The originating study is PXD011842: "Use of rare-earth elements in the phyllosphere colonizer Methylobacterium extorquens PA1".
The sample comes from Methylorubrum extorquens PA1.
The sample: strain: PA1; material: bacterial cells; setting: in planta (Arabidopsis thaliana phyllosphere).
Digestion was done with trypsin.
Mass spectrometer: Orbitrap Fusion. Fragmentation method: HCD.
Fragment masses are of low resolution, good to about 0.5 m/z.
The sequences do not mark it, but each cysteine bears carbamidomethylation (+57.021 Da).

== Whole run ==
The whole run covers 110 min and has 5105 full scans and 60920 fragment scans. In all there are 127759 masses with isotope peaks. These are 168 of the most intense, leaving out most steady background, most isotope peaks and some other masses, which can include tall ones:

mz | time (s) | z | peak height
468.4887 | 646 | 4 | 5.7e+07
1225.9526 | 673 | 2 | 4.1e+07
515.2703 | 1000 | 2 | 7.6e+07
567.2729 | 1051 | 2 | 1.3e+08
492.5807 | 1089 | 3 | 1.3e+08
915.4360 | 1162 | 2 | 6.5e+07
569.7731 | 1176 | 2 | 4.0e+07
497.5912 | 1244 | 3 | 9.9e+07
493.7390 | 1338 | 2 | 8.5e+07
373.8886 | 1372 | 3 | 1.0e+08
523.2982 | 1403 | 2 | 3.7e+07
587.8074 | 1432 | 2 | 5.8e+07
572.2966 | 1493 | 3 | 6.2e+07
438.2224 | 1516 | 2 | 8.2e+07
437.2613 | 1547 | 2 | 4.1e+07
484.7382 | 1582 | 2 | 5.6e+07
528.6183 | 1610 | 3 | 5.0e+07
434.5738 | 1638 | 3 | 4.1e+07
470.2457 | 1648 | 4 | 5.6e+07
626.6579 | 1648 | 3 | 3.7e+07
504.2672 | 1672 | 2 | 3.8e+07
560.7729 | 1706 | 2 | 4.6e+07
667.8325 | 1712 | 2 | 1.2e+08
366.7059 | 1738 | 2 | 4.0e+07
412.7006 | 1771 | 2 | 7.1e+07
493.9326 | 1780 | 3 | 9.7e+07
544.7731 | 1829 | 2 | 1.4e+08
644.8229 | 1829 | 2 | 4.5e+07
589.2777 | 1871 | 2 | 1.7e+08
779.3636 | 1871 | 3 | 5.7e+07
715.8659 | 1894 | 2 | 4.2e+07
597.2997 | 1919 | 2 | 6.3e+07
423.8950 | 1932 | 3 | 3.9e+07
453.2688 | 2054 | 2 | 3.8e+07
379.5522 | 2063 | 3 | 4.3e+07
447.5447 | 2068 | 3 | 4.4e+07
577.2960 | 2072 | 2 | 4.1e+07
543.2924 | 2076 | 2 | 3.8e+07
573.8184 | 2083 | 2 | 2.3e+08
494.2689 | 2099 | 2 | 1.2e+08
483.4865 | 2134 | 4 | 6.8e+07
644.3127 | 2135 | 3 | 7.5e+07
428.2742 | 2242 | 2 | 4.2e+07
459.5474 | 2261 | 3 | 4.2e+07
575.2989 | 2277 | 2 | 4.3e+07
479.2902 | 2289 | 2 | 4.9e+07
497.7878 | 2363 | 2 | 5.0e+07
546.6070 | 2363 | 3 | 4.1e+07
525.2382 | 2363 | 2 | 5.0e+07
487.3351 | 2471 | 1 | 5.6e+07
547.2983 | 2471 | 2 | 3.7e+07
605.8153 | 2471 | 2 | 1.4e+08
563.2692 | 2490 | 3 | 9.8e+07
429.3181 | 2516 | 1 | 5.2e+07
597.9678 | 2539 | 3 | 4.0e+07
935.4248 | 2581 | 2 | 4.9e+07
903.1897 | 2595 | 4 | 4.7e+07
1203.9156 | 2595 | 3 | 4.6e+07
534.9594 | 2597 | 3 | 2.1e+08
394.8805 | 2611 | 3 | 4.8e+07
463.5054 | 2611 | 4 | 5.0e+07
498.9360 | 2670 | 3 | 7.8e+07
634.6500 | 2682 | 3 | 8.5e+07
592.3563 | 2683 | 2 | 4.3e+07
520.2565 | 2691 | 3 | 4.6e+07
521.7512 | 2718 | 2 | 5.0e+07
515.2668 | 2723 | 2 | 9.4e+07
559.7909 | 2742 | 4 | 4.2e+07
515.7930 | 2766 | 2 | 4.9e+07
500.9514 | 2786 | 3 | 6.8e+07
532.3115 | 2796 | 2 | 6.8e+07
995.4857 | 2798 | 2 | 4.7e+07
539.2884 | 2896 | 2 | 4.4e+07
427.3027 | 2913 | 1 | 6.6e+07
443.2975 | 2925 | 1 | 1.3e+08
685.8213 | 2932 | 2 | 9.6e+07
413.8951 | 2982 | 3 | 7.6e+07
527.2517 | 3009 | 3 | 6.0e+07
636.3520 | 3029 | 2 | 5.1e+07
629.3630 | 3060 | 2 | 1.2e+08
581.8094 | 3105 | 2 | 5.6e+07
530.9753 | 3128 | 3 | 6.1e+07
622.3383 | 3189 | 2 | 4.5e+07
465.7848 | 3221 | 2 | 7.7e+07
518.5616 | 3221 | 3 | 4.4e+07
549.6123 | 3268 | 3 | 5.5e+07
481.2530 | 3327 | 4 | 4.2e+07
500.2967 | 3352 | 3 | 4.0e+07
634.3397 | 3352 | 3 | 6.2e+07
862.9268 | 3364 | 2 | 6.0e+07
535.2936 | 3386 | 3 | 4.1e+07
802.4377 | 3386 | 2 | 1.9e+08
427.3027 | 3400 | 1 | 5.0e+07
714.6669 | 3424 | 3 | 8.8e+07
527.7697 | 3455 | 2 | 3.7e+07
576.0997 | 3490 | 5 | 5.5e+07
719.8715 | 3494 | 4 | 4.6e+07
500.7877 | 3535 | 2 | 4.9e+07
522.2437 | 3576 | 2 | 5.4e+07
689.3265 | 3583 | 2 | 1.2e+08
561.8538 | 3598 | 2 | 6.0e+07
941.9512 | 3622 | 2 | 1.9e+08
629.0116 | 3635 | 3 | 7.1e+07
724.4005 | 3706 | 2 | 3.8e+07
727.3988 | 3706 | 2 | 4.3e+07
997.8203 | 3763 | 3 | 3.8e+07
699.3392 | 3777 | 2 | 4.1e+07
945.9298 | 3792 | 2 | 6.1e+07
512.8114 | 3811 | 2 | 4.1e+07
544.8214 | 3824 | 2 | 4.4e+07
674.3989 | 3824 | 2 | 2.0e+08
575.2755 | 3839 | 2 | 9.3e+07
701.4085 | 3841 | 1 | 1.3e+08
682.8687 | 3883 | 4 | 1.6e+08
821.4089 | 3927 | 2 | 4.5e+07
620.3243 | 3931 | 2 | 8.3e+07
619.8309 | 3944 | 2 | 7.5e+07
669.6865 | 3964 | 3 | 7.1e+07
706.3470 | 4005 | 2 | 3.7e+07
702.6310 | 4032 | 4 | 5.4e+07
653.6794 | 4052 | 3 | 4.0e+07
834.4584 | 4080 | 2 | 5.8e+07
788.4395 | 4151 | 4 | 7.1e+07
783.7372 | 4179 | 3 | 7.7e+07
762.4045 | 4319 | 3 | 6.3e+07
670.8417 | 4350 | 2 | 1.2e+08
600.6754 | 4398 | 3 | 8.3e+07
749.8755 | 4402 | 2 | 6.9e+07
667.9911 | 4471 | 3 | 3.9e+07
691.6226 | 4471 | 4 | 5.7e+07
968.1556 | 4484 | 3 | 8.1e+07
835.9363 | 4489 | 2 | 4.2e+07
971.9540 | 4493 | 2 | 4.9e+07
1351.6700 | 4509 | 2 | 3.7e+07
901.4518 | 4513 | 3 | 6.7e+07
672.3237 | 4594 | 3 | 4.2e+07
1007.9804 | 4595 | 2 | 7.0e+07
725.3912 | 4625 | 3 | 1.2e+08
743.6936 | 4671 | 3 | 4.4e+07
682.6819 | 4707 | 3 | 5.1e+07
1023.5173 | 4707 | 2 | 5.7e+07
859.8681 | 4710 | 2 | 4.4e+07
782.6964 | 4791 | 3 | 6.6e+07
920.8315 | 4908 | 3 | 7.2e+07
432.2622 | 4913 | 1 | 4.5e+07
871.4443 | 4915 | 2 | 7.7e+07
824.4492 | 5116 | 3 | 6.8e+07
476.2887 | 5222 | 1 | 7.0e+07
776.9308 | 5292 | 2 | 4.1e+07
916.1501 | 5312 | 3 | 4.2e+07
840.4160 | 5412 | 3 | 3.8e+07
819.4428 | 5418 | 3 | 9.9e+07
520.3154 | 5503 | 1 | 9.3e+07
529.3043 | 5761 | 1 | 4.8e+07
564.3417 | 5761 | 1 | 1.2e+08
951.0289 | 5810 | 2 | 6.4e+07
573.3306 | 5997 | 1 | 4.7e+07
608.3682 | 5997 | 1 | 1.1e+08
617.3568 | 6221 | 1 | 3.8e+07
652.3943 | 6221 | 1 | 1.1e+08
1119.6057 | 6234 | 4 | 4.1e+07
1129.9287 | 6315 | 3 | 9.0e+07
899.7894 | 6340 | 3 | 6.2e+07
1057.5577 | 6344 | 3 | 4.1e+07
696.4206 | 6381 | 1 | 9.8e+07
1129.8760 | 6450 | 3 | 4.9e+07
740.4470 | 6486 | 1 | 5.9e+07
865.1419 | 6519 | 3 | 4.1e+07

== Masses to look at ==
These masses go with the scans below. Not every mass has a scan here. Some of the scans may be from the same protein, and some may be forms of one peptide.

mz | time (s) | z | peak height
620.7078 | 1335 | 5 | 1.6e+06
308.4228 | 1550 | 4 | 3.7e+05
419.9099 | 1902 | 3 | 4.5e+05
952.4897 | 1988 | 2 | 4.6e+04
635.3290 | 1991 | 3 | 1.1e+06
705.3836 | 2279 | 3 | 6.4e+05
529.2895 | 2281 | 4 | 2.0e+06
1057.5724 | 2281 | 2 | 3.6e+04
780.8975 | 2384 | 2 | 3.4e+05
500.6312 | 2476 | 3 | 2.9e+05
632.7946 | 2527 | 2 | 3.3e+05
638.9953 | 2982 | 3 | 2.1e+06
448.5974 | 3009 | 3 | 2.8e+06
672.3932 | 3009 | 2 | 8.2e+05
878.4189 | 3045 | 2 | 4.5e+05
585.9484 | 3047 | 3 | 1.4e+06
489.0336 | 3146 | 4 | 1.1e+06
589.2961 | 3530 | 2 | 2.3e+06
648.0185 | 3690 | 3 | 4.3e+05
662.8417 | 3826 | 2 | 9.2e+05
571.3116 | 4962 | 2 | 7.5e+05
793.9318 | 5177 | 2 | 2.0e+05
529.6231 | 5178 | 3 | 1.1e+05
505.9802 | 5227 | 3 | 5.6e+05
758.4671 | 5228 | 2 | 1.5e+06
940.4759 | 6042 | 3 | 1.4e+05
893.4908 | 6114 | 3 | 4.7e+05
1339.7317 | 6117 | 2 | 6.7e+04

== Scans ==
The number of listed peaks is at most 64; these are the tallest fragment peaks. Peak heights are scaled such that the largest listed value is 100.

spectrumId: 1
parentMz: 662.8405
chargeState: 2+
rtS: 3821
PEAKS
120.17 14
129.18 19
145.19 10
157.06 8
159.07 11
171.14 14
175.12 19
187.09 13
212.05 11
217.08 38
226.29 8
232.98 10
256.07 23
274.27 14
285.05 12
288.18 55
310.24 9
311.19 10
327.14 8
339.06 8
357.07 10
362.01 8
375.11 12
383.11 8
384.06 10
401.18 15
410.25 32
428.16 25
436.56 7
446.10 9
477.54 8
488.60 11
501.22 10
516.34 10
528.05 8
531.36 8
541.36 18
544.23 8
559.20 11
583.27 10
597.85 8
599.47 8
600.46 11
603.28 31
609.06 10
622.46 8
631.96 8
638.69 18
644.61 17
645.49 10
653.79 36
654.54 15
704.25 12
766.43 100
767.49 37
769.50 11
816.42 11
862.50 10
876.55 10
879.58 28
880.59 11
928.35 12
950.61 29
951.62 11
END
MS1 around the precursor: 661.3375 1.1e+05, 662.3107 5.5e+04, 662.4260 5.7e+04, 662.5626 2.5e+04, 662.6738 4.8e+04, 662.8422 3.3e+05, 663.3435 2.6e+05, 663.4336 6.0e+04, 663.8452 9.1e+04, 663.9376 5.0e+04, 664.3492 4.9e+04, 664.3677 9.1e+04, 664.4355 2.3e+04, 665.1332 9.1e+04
Sequence: TDGTAIYSLDIR
Estimated confidence: 0.99
Protein: Xanthine dehydrogenase family protein molybdopterin-binding subunit (KEC54_04570, A0AAX3WJ36, Methylorubrum extorquens)
Peak labels: y1-H2O = 157.06, y1 = 175.12, b2 = 217.08, b3-H2O = 256.07, y2 = 288.18, b4-H2O = 357.07, b4 = 375.11, b5-H2O = 428.16, b5 = 446.10, y4 = 516.34, a6 = 531.36, b6-H2O = 541.36, b6 = 559.20, y5 = 603.28, p-H2O(2+) = 653.79, b7-H2O = 704.25, y6 = 766.43, y6 isotope = 767.49, y7-NH3 = 862.50, y7 = 879.58, y7 isotope = 880.59, y8 = 950.61, y8 isotope = 951.62

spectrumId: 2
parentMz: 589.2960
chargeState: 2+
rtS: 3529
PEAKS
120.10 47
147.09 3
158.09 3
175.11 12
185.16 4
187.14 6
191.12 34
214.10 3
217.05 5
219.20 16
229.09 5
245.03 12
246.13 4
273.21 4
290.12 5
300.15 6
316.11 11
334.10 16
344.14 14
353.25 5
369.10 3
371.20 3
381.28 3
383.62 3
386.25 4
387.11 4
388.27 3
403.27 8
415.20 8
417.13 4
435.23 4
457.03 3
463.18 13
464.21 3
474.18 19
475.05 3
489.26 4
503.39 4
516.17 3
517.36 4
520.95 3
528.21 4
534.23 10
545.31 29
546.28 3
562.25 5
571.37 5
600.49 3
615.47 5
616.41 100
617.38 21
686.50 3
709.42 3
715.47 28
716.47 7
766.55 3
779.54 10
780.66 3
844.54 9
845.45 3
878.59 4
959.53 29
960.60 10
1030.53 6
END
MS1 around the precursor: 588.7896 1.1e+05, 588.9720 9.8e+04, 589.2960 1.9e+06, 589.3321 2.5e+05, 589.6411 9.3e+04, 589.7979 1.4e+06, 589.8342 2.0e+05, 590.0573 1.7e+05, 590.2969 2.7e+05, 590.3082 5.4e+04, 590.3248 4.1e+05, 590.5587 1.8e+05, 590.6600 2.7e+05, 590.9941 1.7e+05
Sequence: FADEVAAALDR
Estimated confidence: 0.99
Protein: Host cell attachment protein (BK022_07055, A0A1S1P7E1, Methylorubrum extorquens)
Peak labels: y1-NH3 = 158.09, y1 = 175.11, a2 = 191.12, b2 = 219.20, y2 = 290.12, b3-H2O = 316.11, b3 = 334.10, y3-NH3 = 386.25, y3 = 403.27, a4 = 435.23, b4 = 463.18, b4 isotope = 464.21, y4 = 474.18, y4 isotope = 475.05, y5-NH3 = 528.21, a5 = 534.23, y5 = 545.31, y5 isotope = 546.28, b5 = 562.25, y6 = 616.41, y6 isotope = 617.38, y7 = 715.47, y7 isotope = 716.47, y8 = 844.54, y8 isotope = 845.45, y9 = 959.53, y9 isotope = 960.60, y10 = 1030.53

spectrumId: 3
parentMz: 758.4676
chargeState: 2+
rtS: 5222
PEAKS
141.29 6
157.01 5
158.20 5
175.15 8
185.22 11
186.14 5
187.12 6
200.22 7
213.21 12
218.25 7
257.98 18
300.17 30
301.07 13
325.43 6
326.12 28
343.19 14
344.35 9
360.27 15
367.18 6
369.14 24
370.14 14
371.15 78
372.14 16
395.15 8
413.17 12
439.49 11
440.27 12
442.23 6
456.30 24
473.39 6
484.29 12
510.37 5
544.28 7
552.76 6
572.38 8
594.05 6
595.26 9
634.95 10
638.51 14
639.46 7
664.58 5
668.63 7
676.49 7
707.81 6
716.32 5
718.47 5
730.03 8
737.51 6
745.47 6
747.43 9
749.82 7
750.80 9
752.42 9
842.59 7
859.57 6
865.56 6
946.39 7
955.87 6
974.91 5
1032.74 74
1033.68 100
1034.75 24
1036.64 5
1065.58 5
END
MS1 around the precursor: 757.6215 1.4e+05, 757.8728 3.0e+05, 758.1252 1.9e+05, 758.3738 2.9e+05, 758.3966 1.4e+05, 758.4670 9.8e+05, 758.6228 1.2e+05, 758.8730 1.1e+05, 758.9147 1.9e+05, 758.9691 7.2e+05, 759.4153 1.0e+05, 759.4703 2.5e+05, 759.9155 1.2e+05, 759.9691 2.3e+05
Sequence: IADAIPALIVVAPPR
Estimated confidence: 0.99
Protein: Host cell attachment protein (BK022_07055, A0A1S1P7E1, Methylorubrum extorquens)
Peak labels: y1-NH3 = 158.20, y1 = 175.15, b2 = 185.22, b3 = 300.17, a4 = 343.19, y3 = 369.14, b4 = 371.15, b4 isotope = 372.14, y4 = 440.27, a5 = 456.30, b5 = 484.29, y6 = 638.51, y6 isotope = 639.46, a8 = 737.51, b8-H2O = 747.43, y10 = 1032.74

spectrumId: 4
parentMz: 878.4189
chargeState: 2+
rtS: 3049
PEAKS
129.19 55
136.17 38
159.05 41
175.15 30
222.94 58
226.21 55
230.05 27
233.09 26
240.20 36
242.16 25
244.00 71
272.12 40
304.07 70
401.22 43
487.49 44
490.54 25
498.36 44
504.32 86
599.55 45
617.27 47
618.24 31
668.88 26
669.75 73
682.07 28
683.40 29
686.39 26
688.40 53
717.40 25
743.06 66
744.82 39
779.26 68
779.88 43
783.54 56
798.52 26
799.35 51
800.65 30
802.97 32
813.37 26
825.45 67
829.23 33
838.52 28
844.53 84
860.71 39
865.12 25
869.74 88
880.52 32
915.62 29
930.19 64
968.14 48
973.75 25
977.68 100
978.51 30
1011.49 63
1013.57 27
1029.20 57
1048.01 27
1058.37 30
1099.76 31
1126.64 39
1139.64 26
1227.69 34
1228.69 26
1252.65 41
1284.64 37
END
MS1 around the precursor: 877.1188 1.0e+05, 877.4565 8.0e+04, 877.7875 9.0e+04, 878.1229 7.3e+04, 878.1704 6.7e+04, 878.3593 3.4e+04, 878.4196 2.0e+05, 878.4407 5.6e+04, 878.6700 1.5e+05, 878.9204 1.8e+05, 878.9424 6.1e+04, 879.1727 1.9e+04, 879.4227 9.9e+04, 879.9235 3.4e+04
Sequence: SAIEQTDWHAIAEER
Estimated confidence: 0.99
Protein: a variant or close relative of Host cell attachment protein (BK022_07055, A0A1S1P7E1, Methylorubrum extorquens)
Peak labels: y1 = 175.15, b3 = 272.12, y2 = 304.07, b4 = 401.22, y4 = 504.32, y5 = 617.27, y6 = 688.40, a7 = 717.40, y12(2+) = 743.06, y13(2+) = 799.35, y7 = 825.45, p-H2O(2+) = 869.74, y8 = 1011.49, y9 = 1126.64, b10 = 1139.64, y10 = 1227.69, y10 isotope = 1228.69, b11 = 1252.65

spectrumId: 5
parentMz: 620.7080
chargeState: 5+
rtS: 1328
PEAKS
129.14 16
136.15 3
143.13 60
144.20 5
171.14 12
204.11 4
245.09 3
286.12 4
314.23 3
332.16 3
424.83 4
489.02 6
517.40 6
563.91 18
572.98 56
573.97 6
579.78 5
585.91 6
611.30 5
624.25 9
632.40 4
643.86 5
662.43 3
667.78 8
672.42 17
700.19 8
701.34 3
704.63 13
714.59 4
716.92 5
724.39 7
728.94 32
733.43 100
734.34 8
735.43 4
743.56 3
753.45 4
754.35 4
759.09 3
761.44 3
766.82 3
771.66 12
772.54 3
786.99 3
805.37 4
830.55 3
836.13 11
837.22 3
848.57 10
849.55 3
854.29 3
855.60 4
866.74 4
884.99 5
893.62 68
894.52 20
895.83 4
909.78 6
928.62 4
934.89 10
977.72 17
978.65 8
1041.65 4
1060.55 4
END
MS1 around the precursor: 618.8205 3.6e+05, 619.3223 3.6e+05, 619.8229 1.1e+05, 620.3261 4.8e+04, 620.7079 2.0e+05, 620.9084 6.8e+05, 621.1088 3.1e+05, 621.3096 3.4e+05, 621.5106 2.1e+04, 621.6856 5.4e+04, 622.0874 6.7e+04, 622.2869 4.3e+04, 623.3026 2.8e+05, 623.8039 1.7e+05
Sequence: not identified

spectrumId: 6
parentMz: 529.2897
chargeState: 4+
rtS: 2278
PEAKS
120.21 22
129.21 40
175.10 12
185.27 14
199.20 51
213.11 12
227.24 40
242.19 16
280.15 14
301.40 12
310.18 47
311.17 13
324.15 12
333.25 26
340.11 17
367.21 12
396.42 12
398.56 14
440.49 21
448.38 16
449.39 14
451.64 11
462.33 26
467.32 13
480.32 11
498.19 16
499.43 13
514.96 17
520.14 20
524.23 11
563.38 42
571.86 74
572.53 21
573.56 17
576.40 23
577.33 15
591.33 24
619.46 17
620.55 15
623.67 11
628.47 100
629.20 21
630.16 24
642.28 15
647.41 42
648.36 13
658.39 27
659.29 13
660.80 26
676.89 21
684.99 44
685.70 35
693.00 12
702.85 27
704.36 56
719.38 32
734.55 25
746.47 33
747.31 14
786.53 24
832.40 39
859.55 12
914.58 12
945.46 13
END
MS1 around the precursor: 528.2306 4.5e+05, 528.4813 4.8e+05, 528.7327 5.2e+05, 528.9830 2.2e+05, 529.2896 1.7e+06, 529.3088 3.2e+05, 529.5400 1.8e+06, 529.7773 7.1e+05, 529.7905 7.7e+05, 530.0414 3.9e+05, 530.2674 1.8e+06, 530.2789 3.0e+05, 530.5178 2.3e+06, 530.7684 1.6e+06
Sequence: FDKNAAVLINNQKEPVGTR
Estimated confidence: 0.99
Protein: Large ribosomal subunit protein uL14 (rplN, A9W4T0, Methylorubrum extorquens)
Peak labels: y1 = 175.10, y3 = 333.25, y9(2+) = 514.96, y10(2+) = 571.86, b5 = 576.40, y11(2+) = 628.47, b6 = 647.41, b6 isotope = 648.36, y6 = 658.39, y6 isotope = 659.29, y12(2+) = 684.99, y13(2+) = 734.55, b7 = 746.47, b7 isotope = 747.31, y7 = 786.53, b8 = 859.55, y8 = 914.58

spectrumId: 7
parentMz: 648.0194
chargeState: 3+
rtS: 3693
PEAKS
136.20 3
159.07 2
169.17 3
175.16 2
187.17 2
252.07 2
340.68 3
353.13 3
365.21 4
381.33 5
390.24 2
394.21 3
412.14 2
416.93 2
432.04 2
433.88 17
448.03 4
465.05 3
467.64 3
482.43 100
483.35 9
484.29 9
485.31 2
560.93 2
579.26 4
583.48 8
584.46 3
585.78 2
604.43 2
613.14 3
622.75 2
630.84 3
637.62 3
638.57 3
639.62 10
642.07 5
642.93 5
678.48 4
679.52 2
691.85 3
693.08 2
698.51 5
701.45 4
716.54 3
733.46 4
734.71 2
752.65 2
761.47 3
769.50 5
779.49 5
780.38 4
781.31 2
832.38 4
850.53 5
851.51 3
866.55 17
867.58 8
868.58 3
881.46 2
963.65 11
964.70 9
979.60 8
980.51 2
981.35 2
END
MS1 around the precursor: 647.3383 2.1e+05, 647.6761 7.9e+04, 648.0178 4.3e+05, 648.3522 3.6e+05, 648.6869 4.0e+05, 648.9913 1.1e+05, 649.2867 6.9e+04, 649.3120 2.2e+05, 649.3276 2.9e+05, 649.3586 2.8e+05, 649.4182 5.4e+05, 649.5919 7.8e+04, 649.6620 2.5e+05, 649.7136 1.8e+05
Sequence: GGHIVDVTAEPPADVPLVR
Estimated confidence: 0.99
Protein: N-acetylglucosamine-6-phosphate deacetylase (Mchl_4694, B7KQS7, Methylorubrum extorquens)
Peak labels: y1 = 175.16, b4 = 365.21, y8(2+) = 433.88, y9(2+) = 482.43, y5 = 583.48, y5 isotope = 584.46, b7 = 678.48, b7 isotope = 679.52, y6 = 698.51, b8-H2O = 761.47, y7 = 769.50, b8 = 779.49, b9 = 850.53, b9 isotope = 851.51, y8 = 866.55, y8 isotope = 867.58, y9 = 963.65, y9 isotope = 964.70, b10 = 979.60, b10 isotope = 980.51

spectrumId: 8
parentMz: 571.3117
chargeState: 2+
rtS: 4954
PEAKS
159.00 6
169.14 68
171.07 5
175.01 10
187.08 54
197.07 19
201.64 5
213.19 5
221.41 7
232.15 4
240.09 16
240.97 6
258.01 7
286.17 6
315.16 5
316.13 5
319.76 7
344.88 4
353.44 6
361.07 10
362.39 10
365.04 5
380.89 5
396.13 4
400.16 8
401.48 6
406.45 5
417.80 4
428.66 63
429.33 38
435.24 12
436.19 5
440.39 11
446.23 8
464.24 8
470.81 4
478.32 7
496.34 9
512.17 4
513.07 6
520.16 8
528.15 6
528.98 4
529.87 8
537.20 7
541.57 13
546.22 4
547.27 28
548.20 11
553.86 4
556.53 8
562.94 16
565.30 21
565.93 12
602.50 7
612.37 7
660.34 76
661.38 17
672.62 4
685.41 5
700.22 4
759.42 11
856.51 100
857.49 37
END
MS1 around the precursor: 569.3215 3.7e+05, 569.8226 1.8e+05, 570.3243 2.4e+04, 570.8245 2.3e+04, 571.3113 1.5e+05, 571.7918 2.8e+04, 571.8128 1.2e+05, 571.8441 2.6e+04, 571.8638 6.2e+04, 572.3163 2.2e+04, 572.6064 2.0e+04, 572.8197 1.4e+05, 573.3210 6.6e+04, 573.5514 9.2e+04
Sequence: EGVPVLWWR
Estimated confidence: 0.99
Protein: Xanthine dehydrogenase family protein molybdopterin-binding subunit (KEC54_04570, A0AAX3WJ36, Methylorubrum extorquens)
Peak labels: b2-H2O = 169.14, y1 = 175.01, b2 = 187.08, b3 = 286.17, y2 = 361.07, y6(2+) = 428.66, b5-H2O = 464.24, y7(2+) = 478.32, y3 = 547.27, y3 isotope = 548.20, y4 = 660.34, y4 isotope = 661.38, y5 = 759.42, y6 = 856.51, y6 isotope = 857.49

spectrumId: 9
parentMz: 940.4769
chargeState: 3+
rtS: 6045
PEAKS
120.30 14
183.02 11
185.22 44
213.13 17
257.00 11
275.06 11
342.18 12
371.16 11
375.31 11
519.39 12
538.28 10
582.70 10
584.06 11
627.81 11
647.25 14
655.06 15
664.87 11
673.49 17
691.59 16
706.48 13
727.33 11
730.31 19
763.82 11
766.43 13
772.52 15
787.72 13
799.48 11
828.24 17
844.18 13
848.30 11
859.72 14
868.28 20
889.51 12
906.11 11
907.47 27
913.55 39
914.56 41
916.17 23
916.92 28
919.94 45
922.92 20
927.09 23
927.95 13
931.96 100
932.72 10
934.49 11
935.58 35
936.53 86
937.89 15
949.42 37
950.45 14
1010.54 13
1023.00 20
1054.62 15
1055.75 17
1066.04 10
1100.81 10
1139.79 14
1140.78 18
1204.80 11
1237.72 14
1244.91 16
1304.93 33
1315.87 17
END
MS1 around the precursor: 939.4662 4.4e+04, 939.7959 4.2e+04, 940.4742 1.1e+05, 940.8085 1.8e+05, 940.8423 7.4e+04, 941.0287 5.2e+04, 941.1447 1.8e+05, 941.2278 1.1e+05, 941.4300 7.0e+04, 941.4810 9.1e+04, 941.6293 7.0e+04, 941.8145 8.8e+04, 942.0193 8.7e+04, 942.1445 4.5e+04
Sequence: VLEAEFSFPYLAHAAMEPLNATIER
Estimated confidence: 0.90
Protein: Xanthine dehydrogenase family protein molybdopterin-binding subunit (KEC54_04570, A0AAX3WJ36, Methylorubrum extorquens)
Peak labels: imm F = 120.30, a2 = 185.22, b2 = 213.13, b3 = 342.18, y13(2+) = 727.33, y7-NH3 = 799.48, b16(2+) = 889.51, y8 = 913.55, y17(2+) = 949.42, y18(2+) = 1023.00, y19(2+) = 1066.04, y20(2+) = 1139.79, y11 = 1244.91, y12 = 1315.87

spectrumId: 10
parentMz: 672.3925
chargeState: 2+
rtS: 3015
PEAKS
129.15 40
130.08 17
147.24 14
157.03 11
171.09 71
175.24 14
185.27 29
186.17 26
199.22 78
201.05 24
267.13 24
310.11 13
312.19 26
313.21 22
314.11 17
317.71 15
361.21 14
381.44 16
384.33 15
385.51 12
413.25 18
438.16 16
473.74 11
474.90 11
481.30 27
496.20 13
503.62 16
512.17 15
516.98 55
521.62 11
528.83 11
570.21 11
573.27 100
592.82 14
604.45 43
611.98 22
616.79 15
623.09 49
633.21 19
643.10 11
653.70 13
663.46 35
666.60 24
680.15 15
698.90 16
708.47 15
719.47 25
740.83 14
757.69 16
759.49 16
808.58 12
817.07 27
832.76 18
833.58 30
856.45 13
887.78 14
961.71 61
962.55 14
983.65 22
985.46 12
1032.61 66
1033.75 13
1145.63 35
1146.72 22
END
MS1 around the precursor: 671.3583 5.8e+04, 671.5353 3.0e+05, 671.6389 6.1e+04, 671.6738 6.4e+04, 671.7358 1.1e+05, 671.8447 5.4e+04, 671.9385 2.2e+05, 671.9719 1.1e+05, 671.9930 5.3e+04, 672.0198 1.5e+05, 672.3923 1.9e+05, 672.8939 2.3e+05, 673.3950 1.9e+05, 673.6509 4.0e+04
Sequence: VVIAEIDKDLTK
Estimated confidence: 0.99
Protein: Host cell attachment protein (BK022_07055, A0A1S1P7E1, Methylorubrum extorquens)
Peak labels: y1-H2O = 129.15, y1 = 147.24, a2 = 171.09, b2 = 199.22, b3 = 312.19, y3 = 361.21, y8(2+) = 481.30, y9(2+) = 516.98, y10(2+) = 573.27, y5 = 604.45, y11(2+) = 623.09, p-H2O(2+) = 663.46, y6 = 719.47, y8 = 961.71, y8 isotope = 962.55, b9 = 983.65, y9 = 1032.61, y9 isotope = 1033.75, y10 = 1145.63, y10 isotope = 1146.72

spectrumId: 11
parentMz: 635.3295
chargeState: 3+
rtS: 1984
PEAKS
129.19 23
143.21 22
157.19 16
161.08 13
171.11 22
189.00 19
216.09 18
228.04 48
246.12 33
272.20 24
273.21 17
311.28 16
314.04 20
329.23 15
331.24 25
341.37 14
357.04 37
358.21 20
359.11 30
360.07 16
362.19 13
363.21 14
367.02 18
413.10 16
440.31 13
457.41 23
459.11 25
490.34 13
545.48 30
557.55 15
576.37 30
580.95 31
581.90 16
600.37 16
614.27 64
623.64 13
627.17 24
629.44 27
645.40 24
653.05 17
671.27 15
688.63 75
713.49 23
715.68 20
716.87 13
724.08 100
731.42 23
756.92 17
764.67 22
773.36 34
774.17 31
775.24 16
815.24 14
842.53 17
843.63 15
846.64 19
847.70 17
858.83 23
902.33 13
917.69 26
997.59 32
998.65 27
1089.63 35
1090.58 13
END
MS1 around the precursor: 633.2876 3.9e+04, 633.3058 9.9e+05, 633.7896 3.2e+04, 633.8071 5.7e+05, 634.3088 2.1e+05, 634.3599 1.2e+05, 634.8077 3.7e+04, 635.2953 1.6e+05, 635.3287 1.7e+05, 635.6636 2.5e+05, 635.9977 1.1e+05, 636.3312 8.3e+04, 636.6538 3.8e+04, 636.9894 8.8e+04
Sequence: TSGLVASQAGDADGAIKGSAK
Estimated confidence: 0.99
Protein: Xanthine dehydrogenase family protein molybdopterin-binding subunit (KEC54_04570, A0AAX3WJ36, Methylorubrum extorquens)
Peak labels: y1-H2O = 129.19, a2 = 161.08, b2-H2O = 171.11, b2 = 189.00, b3-H2O = 228.04, b3 = 246.12, a4 = 331.24, b4 = 359.11, y4 = 362.19, b5-H2O = 440.31, y5 = 490.34, y12(2+) = 545.48, y13(2+) = 580.95, p-H2O(3+) = 629.44, y15(2+) = 688.63, y8-H2O = 713.49, y16(2+) = 724.08, y8 = 731.42, y17(2+) = 773.36, b9 = 815.24, y9 = 846.64, y19(2+) = 858.83, y20(2+) = 902.33, y10 = 917.69, y12 = 1089.63, y12 isotope = 1090.58

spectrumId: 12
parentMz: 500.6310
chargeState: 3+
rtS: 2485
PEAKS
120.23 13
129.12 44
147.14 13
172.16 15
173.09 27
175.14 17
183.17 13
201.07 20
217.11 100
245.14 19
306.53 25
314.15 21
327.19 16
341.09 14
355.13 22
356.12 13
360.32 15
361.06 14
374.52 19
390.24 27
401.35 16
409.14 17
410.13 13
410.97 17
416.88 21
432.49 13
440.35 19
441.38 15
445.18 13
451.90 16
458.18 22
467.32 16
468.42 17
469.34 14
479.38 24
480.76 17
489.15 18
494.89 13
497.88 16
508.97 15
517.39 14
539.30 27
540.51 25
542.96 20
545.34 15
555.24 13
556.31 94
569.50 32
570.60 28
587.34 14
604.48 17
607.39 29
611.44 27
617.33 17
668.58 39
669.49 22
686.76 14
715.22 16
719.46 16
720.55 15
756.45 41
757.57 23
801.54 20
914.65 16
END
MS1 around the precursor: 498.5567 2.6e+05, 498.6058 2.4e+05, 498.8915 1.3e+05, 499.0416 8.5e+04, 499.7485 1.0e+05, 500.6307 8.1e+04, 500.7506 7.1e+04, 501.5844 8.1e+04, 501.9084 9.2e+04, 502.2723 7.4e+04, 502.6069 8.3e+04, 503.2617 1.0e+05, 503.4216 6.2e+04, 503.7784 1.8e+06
Compared with scan 10, the neutral mass is about 156.10 Da heavier. Recurring here: that scan's y1, y3, y5 and y6. Moved by the same mass: scan 10's b2 to 355.13 (b3 here), b3 to 468.42 (b4 here).
Sequence: RVVIAEIDKDLTK
Estimated confidence: 0.99
Protein: Host cell attachment protein (BK022_07055, A0A1S1P7E1, Methylorubrum extorquens)
Peak labels: a1 or y1-H2O = 129.12, y1 = 147.14, a3 = 327.19, b3 = 355.13, y6(2+) = 360.32, y3 = 361.06, y7(2+) = 416.88, y4-H2O = 458.18, b4 = 468.42, p-H2O(3+) = 494.89, b5 = 539.30, y5-NH3 = 587.34, y5 = 604.48, b12-H2O(2+) or b6 = 668.58, y6 = 719.46

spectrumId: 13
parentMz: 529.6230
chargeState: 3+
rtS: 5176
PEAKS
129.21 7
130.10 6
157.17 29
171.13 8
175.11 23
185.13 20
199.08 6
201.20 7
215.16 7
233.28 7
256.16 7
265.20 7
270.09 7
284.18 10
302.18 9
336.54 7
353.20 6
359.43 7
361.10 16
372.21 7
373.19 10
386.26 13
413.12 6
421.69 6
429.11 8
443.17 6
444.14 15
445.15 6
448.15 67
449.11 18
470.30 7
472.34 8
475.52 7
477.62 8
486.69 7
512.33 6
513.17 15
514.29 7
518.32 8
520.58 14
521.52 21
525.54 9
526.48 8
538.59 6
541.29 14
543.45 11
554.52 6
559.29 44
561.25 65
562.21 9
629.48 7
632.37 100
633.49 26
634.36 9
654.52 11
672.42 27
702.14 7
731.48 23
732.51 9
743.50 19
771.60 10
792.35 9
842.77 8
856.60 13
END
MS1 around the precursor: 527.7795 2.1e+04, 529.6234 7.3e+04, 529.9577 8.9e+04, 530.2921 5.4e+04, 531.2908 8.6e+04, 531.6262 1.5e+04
Sequence: IAPGFAADLVALSADR
Estimated confidence: 0.99
Protein: N-acetylglucosamine-6-phosphate deacetylase (Mchl_4694, B7KQS7, Methylorubrum extorquens)
Peak labels: a2 or y1-H2O = 157.17, y1 = 175.11, b2 = 185.13, y3 = 361.10, b8(2+) = 372.21, b9(2+) = 429.11, y4 = 448.15, y4 isotope = 449.11, y5 = 561.25, y5 isotope = 562.21, y6 = 632.37, y6 isotope = 633.49, y14(2+) = 702.14, y7 = 731.48, y7 isotope = 732.51, b8 = 743.50, b9 = 856.60

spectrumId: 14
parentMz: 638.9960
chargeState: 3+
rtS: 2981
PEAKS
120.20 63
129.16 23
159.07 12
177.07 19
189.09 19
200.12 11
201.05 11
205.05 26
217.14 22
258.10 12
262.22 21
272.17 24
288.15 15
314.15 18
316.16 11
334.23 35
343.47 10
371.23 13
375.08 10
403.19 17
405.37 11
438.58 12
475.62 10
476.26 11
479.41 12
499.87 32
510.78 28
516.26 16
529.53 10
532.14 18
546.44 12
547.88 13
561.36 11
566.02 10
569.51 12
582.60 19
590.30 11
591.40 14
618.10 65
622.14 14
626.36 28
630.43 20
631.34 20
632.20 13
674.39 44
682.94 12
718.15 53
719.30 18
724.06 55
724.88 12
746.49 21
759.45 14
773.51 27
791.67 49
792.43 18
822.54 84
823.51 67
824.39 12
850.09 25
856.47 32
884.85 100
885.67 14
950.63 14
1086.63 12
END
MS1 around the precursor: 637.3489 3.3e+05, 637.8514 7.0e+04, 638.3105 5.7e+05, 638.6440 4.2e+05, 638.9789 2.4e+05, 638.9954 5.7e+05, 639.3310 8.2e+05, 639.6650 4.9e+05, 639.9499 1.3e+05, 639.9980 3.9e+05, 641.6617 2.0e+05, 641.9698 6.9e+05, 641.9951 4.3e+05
Sequence: FGEFAEAAAAKPVPQEPR
Estimated confidence: 0.99
Protein: Xanthine dehydrogenase family protein molybdopterin-binding subunit (KEC54_04570, A0AAX3WJ36, Methylorubrum extorquens)
Peak labels: imm F = 120.20, a2 = 177.07, y2 = 272.17, b3-H2O = 316.16, b3 = 334.23, y11(2+) = 582.60, y17(3+) = 590.30, y12(2+) = 618.10, y5 = 626.36, y14(2+) = 718.15, y15(2+) = 791.67, y7 = 822.54, y17(2+) = 884.85, y8 = 950.63

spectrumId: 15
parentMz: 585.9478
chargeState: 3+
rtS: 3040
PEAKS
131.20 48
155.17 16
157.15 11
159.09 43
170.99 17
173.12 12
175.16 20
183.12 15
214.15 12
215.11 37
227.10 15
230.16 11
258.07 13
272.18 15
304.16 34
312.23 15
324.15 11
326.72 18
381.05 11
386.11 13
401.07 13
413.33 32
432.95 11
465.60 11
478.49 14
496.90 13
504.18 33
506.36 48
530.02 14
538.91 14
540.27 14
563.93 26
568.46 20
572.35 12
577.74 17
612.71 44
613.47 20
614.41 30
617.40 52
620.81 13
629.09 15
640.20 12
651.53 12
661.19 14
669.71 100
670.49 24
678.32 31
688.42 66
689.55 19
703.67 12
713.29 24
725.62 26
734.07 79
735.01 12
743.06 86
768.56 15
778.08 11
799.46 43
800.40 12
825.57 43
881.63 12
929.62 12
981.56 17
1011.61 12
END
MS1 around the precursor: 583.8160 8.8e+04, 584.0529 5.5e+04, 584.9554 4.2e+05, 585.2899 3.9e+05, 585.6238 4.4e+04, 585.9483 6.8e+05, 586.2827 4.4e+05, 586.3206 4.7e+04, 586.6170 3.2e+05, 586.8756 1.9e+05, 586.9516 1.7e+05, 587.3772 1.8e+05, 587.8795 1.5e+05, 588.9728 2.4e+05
Same neutral mass as scan 4, in a different charge state and at about the same time. The peaks in common include that scan's y2, y4, y5, y6, y7, y8, y12(2+) and y13(2+).
Sequence: SAIEQTDWHAIAEER
Estimated confidence: 0.99
Protein: a variant or close relative of Host cell attachment protein (BK022_07055, A0A1S1P7E1, Methylorubrum extorquens)
Peak labels: a2 = 131.20, y1-H2O = 157.15, y1 = 175.16, b3 = 272.18, y2 = 304.16, y7(2+) = 413.33, y4 = 504.18, y8(2+) = 506.36, y9(2+) = 563.93, y10(2+) = 614.41, y5 = 617.40, y11(2+) = 678.32, y6 = 688.42, y6 isotope = 689.55, y12(2+) = 743.06, y13(2+) = 799.46, y7 = 825.57, y8 = 1011.61

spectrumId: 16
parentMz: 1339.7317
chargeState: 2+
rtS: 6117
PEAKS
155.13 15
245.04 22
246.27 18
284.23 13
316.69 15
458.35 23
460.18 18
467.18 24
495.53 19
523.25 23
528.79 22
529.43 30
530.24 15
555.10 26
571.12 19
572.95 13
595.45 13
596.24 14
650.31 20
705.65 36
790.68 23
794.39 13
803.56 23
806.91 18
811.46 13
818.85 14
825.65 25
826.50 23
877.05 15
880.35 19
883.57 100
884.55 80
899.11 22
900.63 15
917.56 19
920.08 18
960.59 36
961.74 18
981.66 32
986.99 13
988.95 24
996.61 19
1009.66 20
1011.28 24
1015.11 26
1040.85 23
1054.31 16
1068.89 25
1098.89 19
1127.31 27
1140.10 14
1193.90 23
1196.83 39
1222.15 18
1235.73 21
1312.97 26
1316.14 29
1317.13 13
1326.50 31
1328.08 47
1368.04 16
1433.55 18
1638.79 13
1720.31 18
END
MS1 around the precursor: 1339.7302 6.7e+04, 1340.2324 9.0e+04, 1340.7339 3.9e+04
Sequence: SVDAEAAQGMPGVVGIVTIPTGVAVIAR
Estimated confidence: 0.90
Protein: Xanthine dehydrogenase family protein molybdopterin-binding subunit (KEC54_04570, A0AAX3WJ36, Methylorubrum extorquens)
Peak labels: y2 = 246.27, b3-H2O = 284.23, y4 = 458.35, y5 = 529.43, b9-H2O = 811.46, y9 = 883.57, b10 = 960.59, b10 isotope = 961.74, y10 = 996.61, y12 = 1196.83

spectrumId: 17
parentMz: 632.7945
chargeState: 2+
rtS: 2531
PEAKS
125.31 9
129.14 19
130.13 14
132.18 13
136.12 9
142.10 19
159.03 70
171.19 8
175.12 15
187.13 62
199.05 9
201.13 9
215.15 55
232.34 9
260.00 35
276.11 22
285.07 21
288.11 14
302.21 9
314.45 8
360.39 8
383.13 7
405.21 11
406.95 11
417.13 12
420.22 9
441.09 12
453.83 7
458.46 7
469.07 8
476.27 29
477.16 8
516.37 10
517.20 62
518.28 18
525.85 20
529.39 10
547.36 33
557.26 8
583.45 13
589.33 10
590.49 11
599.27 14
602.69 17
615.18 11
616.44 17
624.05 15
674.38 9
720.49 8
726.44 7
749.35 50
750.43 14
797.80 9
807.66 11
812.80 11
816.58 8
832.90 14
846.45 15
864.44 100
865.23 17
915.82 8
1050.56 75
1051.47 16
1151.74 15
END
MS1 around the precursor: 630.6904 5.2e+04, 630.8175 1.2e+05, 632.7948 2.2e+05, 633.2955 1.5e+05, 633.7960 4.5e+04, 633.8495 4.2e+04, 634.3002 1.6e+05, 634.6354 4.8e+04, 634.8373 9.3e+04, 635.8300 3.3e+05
Sequence: ITWDDSAAETR
Estimated confidence: 0.99
Protein: Xanthine dehydrogenase family protein molybdopterin-binding subunit (KEC54_04570, A0AAX3WJ36, Methylorubrum extorquens)
Peak labels: imm W = 159.03, y1 = 175.12, a2 = 187.13, b2 = 215.15, y2 = 276.11, b3-H2O = 383.13, y3 = 405.21, y4-H2O = 458.46, y4 = 476.27, y4 isotope = 477.16, b4 = 516.37, y9(2+) = 525.85, y5-H2O = 529.39, y5 = 547.36, p-H2O(2+) = 624.05, y7 = 749.35, y7 isotope = 750.43, y8-H2O = 846.45, y8 = 864.44, y9 = 1050.56, y9 isotope = 1051.47, y10 = 1151.74

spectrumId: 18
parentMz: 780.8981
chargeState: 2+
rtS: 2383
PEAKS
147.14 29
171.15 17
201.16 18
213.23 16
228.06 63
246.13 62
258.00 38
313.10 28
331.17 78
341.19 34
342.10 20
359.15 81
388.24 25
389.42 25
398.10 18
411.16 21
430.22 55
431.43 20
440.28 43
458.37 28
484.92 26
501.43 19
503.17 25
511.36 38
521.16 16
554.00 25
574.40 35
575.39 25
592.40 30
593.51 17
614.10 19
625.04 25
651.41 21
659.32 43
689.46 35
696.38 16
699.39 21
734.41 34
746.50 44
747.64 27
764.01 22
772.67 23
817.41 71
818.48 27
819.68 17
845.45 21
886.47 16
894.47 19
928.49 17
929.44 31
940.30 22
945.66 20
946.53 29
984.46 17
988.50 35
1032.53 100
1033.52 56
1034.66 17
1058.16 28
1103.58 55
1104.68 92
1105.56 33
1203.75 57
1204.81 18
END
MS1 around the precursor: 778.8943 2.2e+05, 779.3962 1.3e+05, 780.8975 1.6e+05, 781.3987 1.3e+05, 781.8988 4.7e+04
Relative to scan 11, the neutral mass is about 343.19 Da lighter. The peaks in common include scan 11's b3 and b4. Shifted by that mass: that scan's y5 to 147.14 (y1 here), y8 to 388.24 (y4 here), y9 to 503.17 (y5 here), y10 to 574.40 (y6 here), y12 to 746.50 (y8 here).
Sequence: TSGLVASQAGDADGAIK
Estimated confidence: 0.99
Protein: Xanthine dehydrogenase family protein molybdopterin-binding subunit (KEC54_04570, A0AAX3WJ36, Methylorubrum extorquens)
Peak labels: y1 = 147.14, b2-H2O = 171.15, b3-H2O = 228.06, b3 = 246.13, y3 = 331.17, b4-H2O = 341.19, b4 = 359.15, y4 = 388.24, b5-H2O = 440.28, b5 = 458.37, a6 = 501.43, y5 = 503.17, b6-H2O = 511.36, y6 = 574.40, y7 = 689.46, y8 = 746.50, y8 isotope = 747.64, y9 = 817.41, y9 isotope = 818.48, y10-NH3 = 928.49, y11 = 1032.53, y11 isotope = 1033.52, y12 = 1103.58

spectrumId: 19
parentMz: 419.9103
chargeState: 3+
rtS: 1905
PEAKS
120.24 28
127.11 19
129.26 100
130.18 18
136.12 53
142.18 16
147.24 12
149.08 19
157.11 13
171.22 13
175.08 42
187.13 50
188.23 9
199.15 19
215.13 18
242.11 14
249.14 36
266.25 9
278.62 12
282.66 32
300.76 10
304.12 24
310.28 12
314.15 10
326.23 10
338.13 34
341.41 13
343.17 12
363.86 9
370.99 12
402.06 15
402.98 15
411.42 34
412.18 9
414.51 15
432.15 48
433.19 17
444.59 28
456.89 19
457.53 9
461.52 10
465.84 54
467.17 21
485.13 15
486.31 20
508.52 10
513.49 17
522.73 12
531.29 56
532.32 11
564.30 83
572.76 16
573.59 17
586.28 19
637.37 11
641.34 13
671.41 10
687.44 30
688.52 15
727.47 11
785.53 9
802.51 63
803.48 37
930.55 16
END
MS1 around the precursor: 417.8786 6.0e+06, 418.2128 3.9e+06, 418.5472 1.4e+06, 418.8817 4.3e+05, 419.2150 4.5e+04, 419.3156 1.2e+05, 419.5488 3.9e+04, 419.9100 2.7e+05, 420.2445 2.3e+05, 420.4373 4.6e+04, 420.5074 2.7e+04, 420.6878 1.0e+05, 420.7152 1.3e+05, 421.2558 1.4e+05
Sequence: ITLKDGVVQER
Estimated confidence: 0.99
Protein: Xanthine dehydrogenase family protein molybdopterin-binding subunit (KEC54_04570, A0AAX3WJ36, Methylorubrum extorquens)
Peak labels: y1-H2O = 157.11, y1 = 175.08, a2 = 187.13, b2 = 215.13, y4(2+) = 266.25, y2 = 304.12, y3 = 432.15, y3 isotope = 433.19, y8(2+) = 465.84, y9(2+) = 522.73, y4 = 531.29, y4 isotope = 532.32, y10(2+) = 572.76, y6 = 687.44, y6 isotope = 688.52, b7 = 727.47, y7 = 802.51, y7 isotope = 803.48, y8 = 930.55

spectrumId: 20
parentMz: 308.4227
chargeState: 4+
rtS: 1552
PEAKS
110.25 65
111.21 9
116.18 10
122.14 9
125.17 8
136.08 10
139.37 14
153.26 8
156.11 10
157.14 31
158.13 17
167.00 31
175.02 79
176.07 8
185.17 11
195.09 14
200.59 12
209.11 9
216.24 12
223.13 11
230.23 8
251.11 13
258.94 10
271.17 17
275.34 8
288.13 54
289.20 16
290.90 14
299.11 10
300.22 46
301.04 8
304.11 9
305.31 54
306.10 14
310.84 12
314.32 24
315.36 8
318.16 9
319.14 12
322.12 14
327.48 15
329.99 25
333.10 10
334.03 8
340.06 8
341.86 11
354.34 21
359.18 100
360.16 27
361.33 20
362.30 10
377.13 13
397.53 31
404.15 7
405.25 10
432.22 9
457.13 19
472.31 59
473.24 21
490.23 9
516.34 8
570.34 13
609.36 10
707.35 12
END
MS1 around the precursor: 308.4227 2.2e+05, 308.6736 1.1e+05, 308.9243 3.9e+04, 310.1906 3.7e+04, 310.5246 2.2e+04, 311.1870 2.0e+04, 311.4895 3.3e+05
Sequence: NEGHALHLALR
Estimated confidence: 0.99
Protein: Host cell attachment protein (BK022_07055, A0A1S1P7E1, Methylorubrum extorquens)
Peak labels: imm H = 110.25, y1-H2O = 157.14, y1 = 175.02, y2-NH3 = 271.17, y2 = 288.13, p-H2O(4+) = 304.11, y5(2+) = 305.31, y3 = 359.18, y3 isotope = 360.16, y7(2+) = 397.53, y4 = 472.31, y4 isotope = 473.24, y5 = 609.36

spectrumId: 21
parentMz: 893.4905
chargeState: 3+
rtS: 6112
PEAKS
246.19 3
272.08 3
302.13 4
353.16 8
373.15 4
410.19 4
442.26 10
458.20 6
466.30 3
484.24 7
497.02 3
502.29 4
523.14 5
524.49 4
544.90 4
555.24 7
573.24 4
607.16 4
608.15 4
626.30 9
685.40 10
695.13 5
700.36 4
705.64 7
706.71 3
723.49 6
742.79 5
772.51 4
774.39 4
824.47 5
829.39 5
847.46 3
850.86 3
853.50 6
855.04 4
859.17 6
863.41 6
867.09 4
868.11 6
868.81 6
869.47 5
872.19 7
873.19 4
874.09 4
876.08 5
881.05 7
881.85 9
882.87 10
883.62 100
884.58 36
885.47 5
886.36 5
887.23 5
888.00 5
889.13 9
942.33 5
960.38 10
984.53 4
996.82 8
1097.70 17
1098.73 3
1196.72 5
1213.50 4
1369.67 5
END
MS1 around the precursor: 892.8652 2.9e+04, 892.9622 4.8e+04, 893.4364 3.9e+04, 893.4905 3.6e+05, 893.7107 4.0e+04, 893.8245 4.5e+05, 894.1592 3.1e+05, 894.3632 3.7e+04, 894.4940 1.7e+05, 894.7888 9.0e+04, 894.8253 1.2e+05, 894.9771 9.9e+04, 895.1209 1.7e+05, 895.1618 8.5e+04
Same neutral mass as scan 16, in a different charge state and at about the same time. Shared peaks include that scan's b10, y2, y4, y9 and y12.
Sequence: SVDAEAAQGMPGVVGIVTIPTGVAVIAR
Estimated confidence: 0.99
Protein: Xanthine dehydrogenase family protein molybdopterin-binding subunit (KEC54_04570, A0AAX3WJ36, Methylorubrum extorquens)
Peak labels: y2 = 246.19, b3 = 302.13, b4 = 373.15, y9(2+) = 442.26, y4 = 458.20, b5-H2O = 484.24, b5 = 502.29, b6-H2O = 555.24, b6 = 573.24, b7-H2O = 626.30, y7 = 685.40, b8 = 772.51, b9 = 829.39, y9 = 883.62, y9 isotope = 884.58, b10-H2O = 942.33, b10 = 960.38, y11 = 1097.70, y11 isotope = 1098.73, y12 = 1196.72, b13 = 1213.50, b15 = 1369.67

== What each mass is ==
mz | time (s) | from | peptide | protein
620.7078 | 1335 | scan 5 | unknown | -
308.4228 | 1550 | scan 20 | NEGHALHLALR | Host cell attachment protein (A0A1S1P7E1)
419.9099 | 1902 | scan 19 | ITLKDGVVQER | Xanthine dehydrogenase family protein molybdopterin-binding subunit (A0AAX3WJ36)
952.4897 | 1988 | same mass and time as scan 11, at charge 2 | TSGLVASQAGDADGAIKGSAK | Xanthine dehydrogenase family protein molybdopterin-binding subunit (A0AAX3WJ36)
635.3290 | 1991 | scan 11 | TSGLVASQAGDADGAIKGSAK | Xanthine dehydrogenase family protein molybdopterin-binding subunit (A0AAX3WJ36)
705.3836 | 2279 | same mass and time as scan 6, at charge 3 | FDKNAAVLINNQKEPVGTR | rplN
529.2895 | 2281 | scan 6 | FDKNAAVLINNQKEPVGTR | rplN
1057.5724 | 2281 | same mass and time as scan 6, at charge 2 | FDKNAAVLINNQKEPVGTR | rplN
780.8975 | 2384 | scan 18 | TSGLVASQAGDADGAIK | Xanthine dehydrogenase family protein molybdopterin-binding subunit (A0AAX3WJ36)
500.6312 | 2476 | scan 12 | RVVIAEIDKDLTK | Host cell attachment protein (A0A1S1P7E1)
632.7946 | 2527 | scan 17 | ITWDDSAAETR | Xanthine dehydrogenase family protein molybdopterin-binding subunit (A0AAX3WJ36)
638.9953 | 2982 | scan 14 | FGEFAEAAAAKPVPQEPR | Xanthine dehydrogenase family protein molybdopterin-binding subunit (A0AAX3WJ36)
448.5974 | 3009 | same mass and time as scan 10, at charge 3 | VVIAEIDKDLTK | Host cell attachment protein (A0A1S1P7E1)
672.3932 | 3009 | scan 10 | VVIAEIDKDLTK | Host cell attachment protein (A0A1S1P7E1)
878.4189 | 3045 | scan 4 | SAIEQTDWHAIAEER | a variant or close relative of Host cell attachment protein (A0A1S1P7E1)
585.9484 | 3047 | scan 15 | SAIEQTDWHAIAEER | a variant or close relative of Host cell attachment protein (A0A1S1P7E1)
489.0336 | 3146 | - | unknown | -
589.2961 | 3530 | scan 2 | FADEVAAALDR | Host cell attachment protein (A0A1S1P7E1)
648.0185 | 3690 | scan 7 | GGHIVDVTAEPPADVPLVR | N-acetylglucosamine-6-phosphate deacetylase (B7KQS7)
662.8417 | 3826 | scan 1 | TDGTAIYSLDIR | Xanthine dehydrogenase family protein molybdopterin-binding subunit (A0AAX3WJ36)
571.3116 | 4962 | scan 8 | EGVPVLWWR | Xanthine dehydrogenase family protein molybdopterin-binding subunit (A0AAX3WJ36)
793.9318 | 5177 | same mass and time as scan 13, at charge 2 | IAPGFAADLVALSADR | N-acetylglucosamine-6-phosphate deacetylase (B7KQS7)
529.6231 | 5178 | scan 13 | IAPGFAADLVALSADR | N-acetylglucosamine-6-phosphate deacetylase (B7KQS7)
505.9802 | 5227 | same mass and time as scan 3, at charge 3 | IADAIPALIVVAPPR | Host cell attachment protein (A0A1S1P7E1)
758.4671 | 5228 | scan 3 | IADAIPALIVVAPPR | Host cell attachment protein (A0A1S1P7E1)
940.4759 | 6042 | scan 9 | VLEAEFSFPYLAHAAMEPLNATIER | Xanthine dehydrogenase family protein molybdopterin-binding subunit (A0AAX3WJ36)
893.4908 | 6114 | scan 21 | SVDAEAAQGMPGVVGIVTIPTGVAVIAR | Xanthine dehydrogenase family protein molybdopterin-binding subunit (A0AAX3WJ36)
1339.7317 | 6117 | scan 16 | SVDAEAAQGMPGVVGIVTIPTGVAVIAR | Xanthine dehydrogenase family protein molybdopterin-binding subunit (A0AAX3WJ36)

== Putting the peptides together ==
- Scans 1, 8, 9, 11, 14, 16, 17, 18, 19 and 21: 9 peptides of Xanthine dehydrogenase family protein molybdopterin-binding subunit (KEC54_04570, A0AAX3WJ36, Methylorubrum extorquens). These scans cover residues 176-193, 216-227, 248-275, 289-299, 314-359, 517-525 and 654-664 of its 731 residues.
- Scans 2, 3, 4, 10, 12, 15 and 20: 6 peptides of Host cell attachment protein (BK022_07055, A0A1S1P7E1, Methylorubrum extorquens) or of its close relatives.
- Scans 7 and 13: 2 peptides of N-acetylglucosamine-6-phosphate deacetylase (Mchl_4694, B7KQS7, Methylorubrum extorquens). These scans cover residues 33-51 and 360-375 of its 388 residues.